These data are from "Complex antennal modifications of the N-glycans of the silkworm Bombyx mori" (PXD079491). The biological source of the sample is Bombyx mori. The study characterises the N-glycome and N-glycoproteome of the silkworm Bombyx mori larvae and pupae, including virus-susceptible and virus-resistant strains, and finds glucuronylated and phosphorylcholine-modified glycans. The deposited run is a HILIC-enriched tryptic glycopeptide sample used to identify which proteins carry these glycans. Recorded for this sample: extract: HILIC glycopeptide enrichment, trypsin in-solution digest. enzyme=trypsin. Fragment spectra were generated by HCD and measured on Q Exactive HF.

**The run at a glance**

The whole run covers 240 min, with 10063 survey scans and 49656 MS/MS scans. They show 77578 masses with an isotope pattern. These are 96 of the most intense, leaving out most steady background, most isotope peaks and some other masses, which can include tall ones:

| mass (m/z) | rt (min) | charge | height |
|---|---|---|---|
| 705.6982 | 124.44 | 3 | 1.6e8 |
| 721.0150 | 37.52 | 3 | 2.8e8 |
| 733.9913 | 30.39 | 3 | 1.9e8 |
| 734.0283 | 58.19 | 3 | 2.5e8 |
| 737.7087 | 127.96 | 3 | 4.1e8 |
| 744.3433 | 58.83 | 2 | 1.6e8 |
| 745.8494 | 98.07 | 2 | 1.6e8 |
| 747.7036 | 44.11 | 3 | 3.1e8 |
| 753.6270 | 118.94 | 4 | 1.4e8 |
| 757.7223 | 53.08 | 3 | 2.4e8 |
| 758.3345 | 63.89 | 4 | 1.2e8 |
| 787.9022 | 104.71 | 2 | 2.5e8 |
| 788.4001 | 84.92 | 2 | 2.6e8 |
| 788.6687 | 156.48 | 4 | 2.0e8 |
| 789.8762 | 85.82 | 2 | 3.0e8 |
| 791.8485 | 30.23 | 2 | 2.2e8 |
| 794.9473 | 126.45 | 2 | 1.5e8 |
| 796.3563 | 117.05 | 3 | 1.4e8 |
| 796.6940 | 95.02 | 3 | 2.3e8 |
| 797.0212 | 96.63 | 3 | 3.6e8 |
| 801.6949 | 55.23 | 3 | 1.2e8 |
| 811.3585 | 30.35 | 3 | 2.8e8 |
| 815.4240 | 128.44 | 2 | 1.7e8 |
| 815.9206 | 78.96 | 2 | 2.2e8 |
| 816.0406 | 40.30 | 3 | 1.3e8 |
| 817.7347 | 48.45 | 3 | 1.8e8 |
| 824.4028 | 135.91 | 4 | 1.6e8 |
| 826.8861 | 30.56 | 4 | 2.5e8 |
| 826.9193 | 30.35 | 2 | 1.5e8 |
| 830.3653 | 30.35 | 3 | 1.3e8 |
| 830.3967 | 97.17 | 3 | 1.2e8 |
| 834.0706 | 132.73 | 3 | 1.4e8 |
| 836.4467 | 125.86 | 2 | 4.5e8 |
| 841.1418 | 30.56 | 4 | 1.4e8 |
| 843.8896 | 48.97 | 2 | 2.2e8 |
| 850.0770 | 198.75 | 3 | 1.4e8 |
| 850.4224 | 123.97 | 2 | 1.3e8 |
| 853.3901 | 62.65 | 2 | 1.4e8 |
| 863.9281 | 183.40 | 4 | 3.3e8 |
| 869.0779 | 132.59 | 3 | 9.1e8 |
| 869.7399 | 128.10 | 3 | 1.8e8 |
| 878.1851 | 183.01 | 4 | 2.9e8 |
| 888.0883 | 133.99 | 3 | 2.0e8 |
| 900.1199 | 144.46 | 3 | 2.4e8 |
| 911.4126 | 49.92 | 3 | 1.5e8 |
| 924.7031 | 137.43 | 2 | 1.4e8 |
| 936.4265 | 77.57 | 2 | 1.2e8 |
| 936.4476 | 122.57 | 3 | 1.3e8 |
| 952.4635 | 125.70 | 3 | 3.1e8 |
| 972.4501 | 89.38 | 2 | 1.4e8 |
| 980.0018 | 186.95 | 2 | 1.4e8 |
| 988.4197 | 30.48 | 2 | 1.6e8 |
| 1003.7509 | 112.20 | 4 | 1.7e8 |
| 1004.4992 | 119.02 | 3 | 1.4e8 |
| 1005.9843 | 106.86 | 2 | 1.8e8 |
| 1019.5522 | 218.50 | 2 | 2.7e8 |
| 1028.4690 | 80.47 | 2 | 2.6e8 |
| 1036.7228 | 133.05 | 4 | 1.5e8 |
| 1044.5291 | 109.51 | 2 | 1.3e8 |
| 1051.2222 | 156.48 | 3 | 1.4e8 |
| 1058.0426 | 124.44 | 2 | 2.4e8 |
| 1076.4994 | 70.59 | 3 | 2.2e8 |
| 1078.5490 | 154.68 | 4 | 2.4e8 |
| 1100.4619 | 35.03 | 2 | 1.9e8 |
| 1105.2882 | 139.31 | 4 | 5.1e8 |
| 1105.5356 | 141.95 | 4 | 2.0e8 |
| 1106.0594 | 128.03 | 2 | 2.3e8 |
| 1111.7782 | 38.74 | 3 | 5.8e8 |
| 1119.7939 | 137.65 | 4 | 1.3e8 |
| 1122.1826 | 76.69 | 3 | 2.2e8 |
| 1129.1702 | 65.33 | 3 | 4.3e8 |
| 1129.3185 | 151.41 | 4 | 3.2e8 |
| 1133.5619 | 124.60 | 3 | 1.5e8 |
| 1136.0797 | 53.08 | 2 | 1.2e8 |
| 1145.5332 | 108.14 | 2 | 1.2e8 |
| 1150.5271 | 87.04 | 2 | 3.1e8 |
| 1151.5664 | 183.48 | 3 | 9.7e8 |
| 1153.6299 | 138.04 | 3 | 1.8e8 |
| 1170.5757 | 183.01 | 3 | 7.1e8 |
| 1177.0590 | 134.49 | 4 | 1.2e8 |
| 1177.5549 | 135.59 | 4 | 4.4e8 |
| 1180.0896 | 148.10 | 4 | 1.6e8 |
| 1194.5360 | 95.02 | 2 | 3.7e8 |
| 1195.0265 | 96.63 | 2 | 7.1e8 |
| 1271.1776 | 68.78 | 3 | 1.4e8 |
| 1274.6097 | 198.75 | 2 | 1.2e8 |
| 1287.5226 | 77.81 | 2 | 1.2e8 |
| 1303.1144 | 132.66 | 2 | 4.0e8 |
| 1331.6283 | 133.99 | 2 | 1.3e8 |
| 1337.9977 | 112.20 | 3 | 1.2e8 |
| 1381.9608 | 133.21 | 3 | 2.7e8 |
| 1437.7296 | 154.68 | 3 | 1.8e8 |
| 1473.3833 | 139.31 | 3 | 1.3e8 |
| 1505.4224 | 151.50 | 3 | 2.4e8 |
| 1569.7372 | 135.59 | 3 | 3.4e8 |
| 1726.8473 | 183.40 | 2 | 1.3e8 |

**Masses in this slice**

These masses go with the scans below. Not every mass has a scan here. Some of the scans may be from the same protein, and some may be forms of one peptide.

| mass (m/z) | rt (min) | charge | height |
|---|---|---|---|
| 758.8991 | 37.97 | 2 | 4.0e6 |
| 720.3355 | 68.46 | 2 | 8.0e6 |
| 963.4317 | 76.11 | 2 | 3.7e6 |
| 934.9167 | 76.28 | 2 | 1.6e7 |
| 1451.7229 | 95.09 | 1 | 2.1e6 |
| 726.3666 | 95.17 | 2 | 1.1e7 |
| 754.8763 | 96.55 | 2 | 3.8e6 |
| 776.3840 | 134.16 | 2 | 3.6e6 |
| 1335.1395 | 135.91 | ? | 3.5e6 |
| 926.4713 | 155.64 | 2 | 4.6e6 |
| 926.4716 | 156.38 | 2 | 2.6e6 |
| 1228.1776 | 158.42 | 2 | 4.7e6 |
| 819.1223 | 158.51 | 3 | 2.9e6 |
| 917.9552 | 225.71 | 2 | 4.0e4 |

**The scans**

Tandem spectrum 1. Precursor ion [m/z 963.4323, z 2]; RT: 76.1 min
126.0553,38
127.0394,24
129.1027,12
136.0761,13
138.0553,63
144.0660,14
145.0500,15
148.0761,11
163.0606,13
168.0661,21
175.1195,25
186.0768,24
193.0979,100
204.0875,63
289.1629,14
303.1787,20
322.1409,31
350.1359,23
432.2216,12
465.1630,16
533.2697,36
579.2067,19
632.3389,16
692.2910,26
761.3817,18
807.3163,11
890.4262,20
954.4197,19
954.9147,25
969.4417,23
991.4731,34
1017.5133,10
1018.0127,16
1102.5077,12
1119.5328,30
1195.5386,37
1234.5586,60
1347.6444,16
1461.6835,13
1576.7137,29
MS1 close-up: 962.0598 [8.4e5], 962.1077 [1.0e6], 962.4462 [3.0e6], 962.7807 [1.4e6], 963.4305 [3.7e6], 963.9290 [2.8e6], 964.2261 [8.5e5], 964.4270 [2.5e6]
Plausible peptides: {"[Carbamidomethyl]-YEDNLDQTEEVTEQR": "leaning, 70%"}
Source protein: KETTIN (Bmkettin, Q8T103), if the peptide is right
Fragment annotation: 136.0761 imm(Y); 175.1195 y1; 193.0979 a1; 303.1787 y2; 322.1409 a2; 350.1359 b2; 432.2216 y3; 465.1630 b3; 533.2697 y4; 579.2067 b4; 632.3389 y5; 692.2910 b5; 761.3817 y6; 807.3163 b6; 890.4262 y7; 954.4197 parent-H2O²⁺; 954.9147 parent-NH3²⁺; 991.4731 y8; 1102.5077 y9-NH3; 1119.5328 y9; 1234.5586 y10; 1347.6444 y11; 1461.6835 y12; 1576.7137 y13

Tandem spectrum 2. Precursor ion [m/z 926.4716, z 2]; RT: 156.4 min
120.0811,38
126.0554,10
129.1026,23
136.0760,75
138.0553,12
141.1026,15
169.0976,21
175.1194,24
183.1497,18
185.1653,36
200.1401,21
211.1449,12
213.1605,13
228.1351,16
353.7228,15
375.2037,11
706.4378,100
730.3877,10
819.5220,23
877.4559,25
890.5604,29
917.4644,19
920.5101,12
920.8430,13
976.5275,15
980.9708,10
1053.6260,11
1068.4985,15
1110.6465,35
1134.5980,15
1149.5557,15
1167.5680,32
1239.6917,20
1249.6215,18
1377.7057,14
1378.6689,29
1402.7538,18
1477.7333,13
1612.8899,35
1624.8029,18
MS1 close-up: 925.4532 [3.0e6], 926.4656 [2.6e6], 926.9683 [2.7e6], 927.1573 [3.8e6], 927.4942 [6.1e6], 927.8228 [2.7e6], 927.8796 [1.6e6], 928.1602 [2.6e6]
Plausible peptides: {"QVFVEDSAVFAAVAENR": "confident, 99%"}
Source protein: KETTIN (Bmkettin, Q8T103)
Fragment annotation: 120.0811 imm(F); 175.1194 y1; 200.1401 a2; 228.1351 b2; 375.2037 b3; 730.3877 y7; 877.4559 y8; 917.4644 parent-H2O²⁺; 976.5275 y9; 1134.5980 y11; 1249.6215 y12; 1378.6689 y13; 1477.7333 y14; 1624.8029 y15

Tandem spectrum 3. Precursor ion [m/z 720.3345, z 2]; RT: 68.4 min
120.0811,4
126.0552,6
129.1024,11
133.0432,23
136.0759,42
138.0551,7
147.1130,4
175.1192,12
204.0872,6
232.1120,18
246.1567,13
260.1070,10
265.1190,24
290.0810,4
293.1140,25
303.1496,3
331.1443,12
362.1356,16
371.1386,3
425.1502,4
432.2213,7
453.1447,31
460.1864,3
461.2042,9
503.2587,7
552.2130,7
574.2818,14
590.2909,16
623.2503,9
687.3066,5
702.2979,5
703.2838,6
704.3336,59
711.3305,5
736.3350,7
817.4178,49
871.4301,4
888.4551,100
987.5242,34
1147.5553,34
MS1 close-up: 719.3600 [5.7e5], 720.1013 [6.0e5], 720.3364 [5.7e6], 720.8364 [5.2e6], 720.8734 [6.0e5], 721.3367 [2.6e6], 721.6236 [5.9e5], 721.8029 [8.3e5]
Plausible peptides: {"YEC[Carbamidomethyl]VAINSAGEAR": "confident, 99%"}
Source protein: KETTIN (Bmkettin, Q8T103)
Fragment annotation: 133.0432 imm(C(cam)); 136.0759 imm(Y); 175.1192 y1; 232.1120 internal C[Carbamidomethyl]V-CO; 246.1567 y2; 260.1070 internal C[Carbamidomethyl]V; 265.1190 a2; 290.0810 internal EC[Carbamidomethyl]; 293.1140 b2; 331.1443 internal C[Carbamidomethyl]VA; 425.1502 a3; 432.2213 y4; 453.1447 b3; 460.1864 internal EC[Carbamidomethyl]VA; 503.2587 y5; 552.2130 b4; 574.2818 y11²⁺; 590.2909 y6; 623.2503 b5; 687.3066 y7-NH3; 704.3336 y7; 711.3305 parent-H2O²⁺; 736.3350 b6; 817.4178 y8; 871.4301 y9-NH3; 888.4551 y9; 987.5242 y10; 1147.5553 y11

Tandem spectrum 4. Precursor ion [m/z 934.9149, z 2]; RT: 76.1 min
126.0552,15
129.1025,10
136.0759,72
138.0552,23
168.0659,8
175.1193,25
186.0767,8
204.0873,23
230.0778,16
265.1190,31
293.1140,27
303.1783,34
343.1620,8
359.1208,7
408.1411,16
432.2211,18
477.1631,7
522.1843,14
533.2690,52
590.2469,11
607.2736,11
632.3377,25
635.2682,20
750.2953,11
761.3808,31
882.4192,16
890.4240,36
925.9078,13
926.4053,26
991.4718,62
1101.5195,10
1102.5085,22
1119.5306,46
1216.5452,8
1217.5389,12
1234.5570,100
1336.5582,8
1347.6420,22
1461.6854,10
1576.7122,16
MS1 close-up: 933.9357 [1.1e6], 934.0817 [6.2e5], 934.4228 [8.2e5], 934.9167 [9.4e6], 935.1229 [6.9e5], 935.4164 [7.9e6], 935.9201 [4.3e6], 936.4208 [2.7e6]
Plausible peptides: {"YEDNLDQTEEVTEQR": "confident, 99%"}
Source protein: KETTIN (Bmkettin, Q8T103)
Fragment annotation: 136.0759 imm(Y); 175.1193 y1; 230.0778 internal DN; 265.1190 a2; 293.1140 b2; 303.1783 y2; 343.1620 internal DNL; 359.1208 internal EDN; 408.1411 b3; 432.2211 y3; 522.1843 b4; 533.2690 y4; 607.2736 a5; 632.3377 y5; 635.2682 b5; 750.2953 b6; 761.3808 y6; 890.4240 y7; 925.9078 parent-H2O²⁺; 926.4053 parent-NH3²⁺; 991.4718 y8; 1101.5195 y9-H2O; 1102.5085 y9-NH3; 1119.5306 y9; 1216.5452 y10-H2O; 1217.5389 y10-NH3; 1234.5570 y10; 1336.5582 b11; 1347.6420 y11; 1461.6854 y12; 1576.7122 y13

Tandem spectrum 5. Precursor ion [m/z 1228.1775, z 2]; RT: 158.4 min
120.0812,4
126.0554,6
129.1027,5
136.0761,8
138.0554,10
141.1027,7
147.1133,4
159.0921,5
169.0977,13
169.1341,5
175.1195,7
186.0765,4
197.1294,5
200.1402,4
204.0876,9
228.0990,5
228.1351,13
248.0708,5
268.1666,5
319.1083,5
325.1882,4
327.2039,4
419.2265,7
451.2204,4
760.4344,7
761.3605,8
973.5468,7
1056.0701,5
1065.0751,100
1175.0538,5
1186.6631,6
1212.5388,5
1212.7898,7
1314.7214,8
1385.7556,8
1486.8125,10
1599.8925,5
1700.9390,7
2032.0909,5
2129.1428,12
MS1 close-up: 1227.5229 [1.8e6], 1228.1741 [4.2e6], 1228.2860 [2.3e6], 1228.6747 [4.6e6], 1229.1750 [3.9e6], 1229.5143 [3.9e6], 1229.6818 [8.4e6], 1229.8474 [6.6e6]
Plausible peptides: {"GGIVPPSFTLTAQNVNVTSGQLVR": "confident, 99%"}
Source protein: KETTIN (Bmkettin, Q8T103)
Fragment annotation: 120.0812 imm(F); 169.1341 internal VP-CO; 175.1195 y1; 197.1294 internal VP; 200.1402 a3; 228.1351 b3; 327.2039 b4; 760.4344 y7; 973.5468 y9; 1056.0701 y20-H2O²⁺; 1065.0751 y20²⁺; 1186.6631 y11; 1314.7214 y12; 1385.7556 y13; 1486.8125 y14; 1599.8925 y15; 1700.9390 y16; 2032.0909 y19; 2129.1428 y20

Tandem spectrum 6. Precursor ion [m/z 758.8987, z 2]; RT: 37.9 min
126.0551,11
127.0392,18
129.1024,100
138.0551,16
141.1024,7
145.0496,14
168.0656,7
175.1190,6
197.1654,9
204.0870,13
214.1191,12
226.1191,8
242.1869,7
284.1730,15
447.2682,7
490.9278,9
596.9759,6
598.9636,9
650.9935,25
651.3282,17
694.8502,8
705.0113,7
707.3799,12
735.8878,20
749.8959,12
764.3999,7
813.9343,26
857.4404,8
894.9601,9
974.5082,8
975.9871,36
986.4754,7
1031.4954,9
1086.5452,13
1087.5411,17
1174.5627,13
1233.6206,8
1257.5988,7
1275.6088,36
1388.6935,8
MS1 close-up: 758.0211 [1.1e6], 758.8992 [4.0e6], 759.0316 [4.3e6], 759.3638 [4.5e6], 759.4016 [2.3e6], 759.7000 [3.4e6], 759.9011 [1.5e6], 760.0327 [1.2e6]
Plausible peptides: {"KITSTETTEIEHK": "confident, 99%"}
Source protein: KETTIN (Bmkettin, Q8T103)
Fragment annotation: 129.1024 y1-H2O; 242.1869 b2; 284.1730 y2; 694.8502 y12²⁺; 749.8959 parent-H2O²⁺; 857.4404 y7; 986.4754 y8; 1087.5411 y9; 1174.5627 y10; 1233.6206 b11; 1257.5988 y11-H2O; 1275.6088 y11; 1388.6935 y12

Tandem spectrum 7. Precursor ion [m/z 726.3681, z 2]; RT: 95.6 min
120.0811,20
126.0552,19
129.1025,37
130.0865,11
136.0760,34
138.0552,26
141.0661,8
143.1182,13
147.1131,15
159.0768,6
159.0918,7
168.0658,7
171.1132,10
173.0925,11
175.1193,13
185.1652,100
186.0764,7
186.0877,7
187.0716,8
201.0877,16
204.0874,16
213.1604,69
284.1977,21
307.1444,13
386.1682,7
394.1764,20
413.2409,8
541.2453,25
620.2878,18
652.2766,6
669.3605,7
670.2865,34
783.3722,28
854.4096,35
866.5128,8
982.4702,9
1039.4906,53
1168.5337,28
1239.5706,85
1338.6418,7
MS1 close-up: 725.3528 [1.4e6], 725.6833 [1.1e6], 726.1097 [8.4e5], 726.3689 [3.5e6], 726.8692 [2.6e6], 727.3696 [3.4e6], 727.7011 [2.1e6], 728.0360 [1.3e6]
Plausible peptides: {"IVAEGQAIEFSC[Carbamidomethyl]K": "confident, 99%"}
Source protein: KETTIN (Bmkettin, Q8T103)
Fragment annotation: 120.0811 imm(F); 129.1025 y1-H2O; 130.0865 y1-NH3; 143.1182 internal VA-CO; 147.1131 y1; 159.0768 internal EG-CO; 171.1132 internal VA; 173.0925 internal AE-CO; 185.1652 a2; 186.0877 internal GQ; 187.0716 internal EG; 201.0877 internal AE; 213.1604 b2; 284.1977 b3; 307.1444 y2; 386.1682 internal AEGQ; 394.1764 y3; 413.2409 b4; 541.2453 y4; 620.2878 y11²⁺; 652.2766 y5-H2O; 669.3605 b7; 670.2865 y5; 783.3722 y6; 854.4096 y7; 982.4702 y8; 1039.4906 y9; 1168.5337 y10; 1239.5706 y11; 1338.6418 y12

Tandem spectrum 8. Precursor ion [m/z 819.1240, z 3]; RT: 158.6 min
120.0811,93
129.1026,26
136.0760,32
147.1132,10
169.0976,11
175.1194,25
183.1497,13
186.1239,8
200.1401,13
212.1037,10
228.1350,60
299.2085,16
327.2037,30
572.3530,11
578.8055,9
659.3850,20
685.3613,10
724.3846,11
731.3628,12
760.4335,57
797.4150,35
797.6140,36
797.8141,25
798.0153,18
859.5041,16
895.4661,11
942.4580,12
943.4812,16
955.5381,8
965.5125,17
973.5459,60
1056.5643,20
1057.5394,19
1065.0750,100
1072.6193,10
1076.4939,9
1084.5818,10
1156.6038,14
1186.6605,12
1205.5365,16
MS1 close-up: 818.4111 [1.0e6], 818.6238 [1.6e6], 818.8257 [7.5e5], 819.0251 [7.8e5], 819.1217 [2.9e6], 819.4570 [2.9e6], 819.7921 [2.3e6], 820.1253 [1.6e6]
The same neutral mass as scan 5, at another charge and at about the same time. Recurring here: scan 5's b3, b4, y1, y7, y9, y11 and y20²⁺.
Plausible peptides: {"GGIVPPSFTLTAQNVNVTSGQLVR": "fairly confident, 90%"}
Source protein: KETTIN (Bmkettin, Q8T103)
Fragment annotation: 120.0811 imm(F); 175.1194 y1; 200.1401 a3; 228.1350 b3; 299.2085 a4; 327.2037 b4; 572.3530 y5; 659.3850 y6; 760.4335 y7; 859.5041 y8; 955.5381 y9-H2O; 973.5459 y9; 1056.5643 y20-NH3²⁺; 1065.0750 y20²⁺; 1072.6193 y10; 1186.6605 y11

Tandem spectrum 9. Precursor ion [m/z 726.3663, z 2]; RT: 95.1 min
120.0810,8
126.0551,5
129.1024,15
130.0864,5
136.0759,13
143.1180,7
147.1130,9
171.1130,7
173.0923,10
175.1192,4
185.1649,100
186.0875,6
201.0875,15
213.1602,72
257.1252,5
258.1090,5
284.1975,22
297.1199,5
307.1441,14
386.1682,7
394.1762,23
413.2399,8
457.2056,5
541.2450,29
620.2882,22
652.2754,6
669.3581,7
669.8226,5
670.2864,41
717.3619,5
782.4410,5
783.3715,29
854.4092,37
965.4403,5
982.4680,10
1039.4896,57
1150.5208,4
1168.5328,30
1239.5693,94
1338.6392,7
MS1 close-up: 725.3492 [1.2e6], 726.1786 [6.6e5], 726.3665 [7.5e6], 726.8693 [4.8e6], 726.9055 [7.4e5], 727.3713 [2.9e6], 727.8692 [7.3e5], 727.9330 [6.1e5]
The same precursor as scan 7. The peaks in common include scan 7's y6, y7, y8, y9, y10, y11, y11²⁺ and y12.
Plausible peptides: {"IVAEGQAIEFSC[Carbamidomethyl]K": "confident, 99%"}
Source protein: KETTIN (Bmkettin, Q8T103)
Fragment annotation: 120.0810 imm(F); 129.1024 y1-H2O; 130.0864 y1-NH3; 143.1180 internal VA-CO; 147.1130 y1; 171.1130 internal VA; 173.0923 internal AE-CO; 185.1649 a2; 186.0875 internal GQ; 201.0875 internal AE; 213.1602 b2; 257.1252 internal GQA; 258.1090 internal AEG; 284.1975 b3; 307.1441 y2; 386.1682 internal AEGQ; 394.1762 y3; 413.2399 b4; 541.2450 y4; 620.2882 y11²⁺; 652.2754 y5-H2O; 669.3581 b7; 669.8226 y12²⁺; 670.2864 y5; 717.3619 parent-H2O²⁺; 782.4410 b8; 783.3715 y6; 854.4092 y7; 965.4403 y8-NH3; 982.4680 y8; 1039.4896 y9; 1150.5208 y10-H2O; 1168.5328 y10; 1239.5693 y11; 1338.6392 y12

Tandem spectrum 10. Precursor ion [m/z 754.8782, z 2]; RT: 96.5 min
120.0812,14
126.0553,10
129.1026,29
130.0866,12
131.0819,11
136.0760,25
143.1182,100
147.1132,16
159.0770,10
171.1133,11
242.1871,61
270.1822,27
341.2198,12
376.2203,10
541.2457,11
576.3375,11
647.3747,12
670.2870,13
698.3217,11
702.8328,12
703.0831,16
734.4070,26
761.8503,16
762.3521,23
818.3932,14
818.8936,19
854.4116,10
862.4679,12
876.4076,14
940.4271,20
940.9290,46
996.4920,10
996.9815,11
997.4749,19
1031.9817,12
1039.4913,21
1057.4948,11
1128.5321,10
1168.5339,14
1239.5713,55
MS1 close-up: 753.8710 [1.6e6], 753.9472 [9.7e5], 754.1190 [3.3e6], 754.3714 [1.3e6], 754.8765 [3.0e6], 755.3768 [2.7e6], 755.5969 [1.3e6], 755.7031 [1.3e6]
Against scan 7, the neutral mass is about 57.02 Da heavier. Recurring here: scan 7's y1, y4, y5, y7, y9, y10 and y11. Shifted by that mass: that scan's b2 to 270.1822, b3 to 341.2198.
Plausible peptides: {"[Carbamidomethyl]-IVAEGQAIEFSC[Carbamidomethyl]K": "leaning, 70%"}
Source protein: KETTIN (Bmkettin, Q8T103), if the peptide is right
Fragment annotation: 120.0812 imm(F); 129.1026 y1-H2O; 130.0866 y1-NH3; 143.1182 a1; 147.1132 y1; 171.1133 b1; 242.1871 a2; 270.1822 b2; 341.2198 b3; 541.2457 y4; 670.2870 y5; 854.4116 y7; 1039.4913 y9; 1168.5339 y10; 1239.5713 y11

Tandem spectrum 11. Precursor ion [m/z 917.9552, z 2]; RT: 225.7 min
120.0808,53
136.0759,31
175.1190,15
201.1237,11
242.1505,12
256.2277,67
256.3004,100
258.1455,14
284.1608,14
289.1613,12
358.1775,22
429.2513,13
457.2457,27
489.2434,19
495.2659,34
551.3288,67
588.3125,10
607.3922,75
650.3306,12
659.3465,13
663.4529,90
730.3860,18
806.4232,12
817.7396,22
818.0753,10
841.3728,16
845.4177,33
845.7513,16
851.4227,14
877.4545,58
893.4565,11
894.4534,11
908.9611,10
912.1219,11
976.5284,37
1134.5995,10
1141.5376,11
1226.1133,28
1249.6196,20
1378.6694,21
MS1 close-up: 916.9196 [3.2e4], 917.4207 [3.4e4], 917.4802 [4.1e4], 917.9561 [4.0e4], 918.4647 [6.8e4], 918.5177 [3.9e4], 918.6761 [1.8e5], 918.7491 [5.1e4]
Relative to scan 2, this peptide measures about 17.03 Da lighter. The peaks in common include scan 2's y1, y7, y8, y9, y11, y12 and y13. Shifted by that mass: scan 2's b3 to 358.1775.
Plausible peptides: {"[Gln->pyro-Glu]-QVFVEDSAVFAAVAENR": "confident, 99%"}
Source protein: KETTIN (Bmkettin, Q8T103)
Fragment annotation: 120.0808 imm(F); 175.1190 y1; 242.1505 internal AAV; 258.1455 internal SAV; 289.1613 y2; 358.1775 b3; 429.2513 a4; 457.2457 b4; 489.2434 y4; 588.3125 y5; 659.3465 y6; 730.3860 y7; 841.3728 b8-H2O; 877.4545 y8; 976.5284 y9; 1134.5995 y11; 1249.6196 y12; 1378.6694 y13

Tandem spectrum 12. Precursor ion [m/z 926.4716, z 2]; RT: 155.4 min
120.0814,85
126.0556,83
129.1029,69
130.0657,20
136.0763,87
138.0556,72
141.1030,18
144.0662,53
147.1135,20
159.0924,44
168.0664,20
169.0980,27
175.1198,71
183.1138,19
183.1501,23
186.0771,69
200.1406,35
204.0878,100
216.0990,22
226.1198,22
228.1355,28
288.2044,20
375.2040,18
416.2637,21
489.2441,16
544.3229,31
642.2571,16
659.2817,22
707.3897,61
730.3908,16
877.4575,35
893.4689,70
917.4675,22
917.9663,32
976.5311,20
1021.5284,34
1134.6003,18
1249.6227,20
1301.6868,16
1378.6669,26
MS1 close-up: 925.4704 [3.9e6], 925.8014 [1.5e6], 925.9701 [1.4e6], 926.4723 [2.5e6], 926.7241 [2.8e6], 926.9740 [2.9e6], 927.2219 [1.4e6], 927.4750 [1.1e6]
Same precursor as scan 2. Recurring here: that scan's b3, y1, y7, y8, y9, y11, y12 and y13.
Plausible peptides: {"QVFVEDSAVFAAVAENR": "confident, 99%"}
Source protein: KETTIN (Bmkettin, Q8T103)
Fragment annotation: 120.0814 imm(F); 175.1198 y1; 200.1406 a2; 228.1355 b2; 375.2040 b3; 489.2441 y4; 730.3908 y7; 877.4575 y8; 917.4675 parent-H2O²⁺; 917.9663 parent-H2O²⁺ M+1; 976.5311 y9; 1134.6003 y11; 1249.6227 y12; 1378.6669 y13

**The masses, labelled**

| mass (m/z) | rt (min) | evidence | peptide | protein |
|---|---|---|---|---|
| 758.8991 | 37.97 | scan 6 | KITSTETTEIEHK | Bmkettin |
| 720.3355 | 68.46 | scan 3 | YEC[Carbamidomethyl]VAINSAGEAR | Bmkettin |
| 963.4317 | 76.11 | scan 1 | [Carbamidomethyl]-YEDNLDQTEEVTEQR (uncertain) | Bmkettin, if the peptide is right |
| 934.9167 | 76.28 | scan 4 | YEDNLDQTEEVTEQR | Bmkettin |
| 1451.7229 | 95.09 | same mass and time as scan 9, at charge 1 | IVAEGQAIEFSC[Carbamidomethyl]K | Bmkettin |
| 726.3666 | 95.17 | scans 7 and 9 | IVAEGQAIEFSC[Carbamidomethyl]K | Bmkettin |
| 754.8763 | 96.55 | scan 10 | [Carbamidomethyl]-IVAEGQAIEFSC[Carbamidomethyl]K (uncertain) | Bmkettin, if the peptide is right |
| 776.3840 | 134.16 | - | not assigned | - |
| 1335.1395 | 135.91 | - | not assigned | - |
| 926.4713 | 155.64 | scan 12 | QVFVEDSAVFAAVAENR | Bmkettin |
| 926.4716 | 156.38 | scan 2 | QVFVEDSAVFAAVAENR | Bmkettin |
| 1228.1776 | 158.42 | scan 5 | GGIVPPSFTLTAQNVNVTSGQLVR | Bmkettin |
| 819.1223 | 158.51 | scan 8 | GGIVPPSFTLTAQNVNVTSGQLVR | Bmkettin |
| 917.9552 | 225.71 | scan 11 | [Gln->pyro-Glu]-QVFVEDSAVFAAVAENR | Bmkettin |

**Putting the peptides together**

- Scans 2, 3, 4, 5, 6, 7, 8, 9, 11 and 12: 6 peptides of KETTIN (Bmkettin, Q8T103). These scans cover residues 4324-4338, 4383-4395, 4474-4490, 4511-4534, 4586-4598 and 4635-4647 of its 4816 residues. Scans 1 and 10 may belong here too.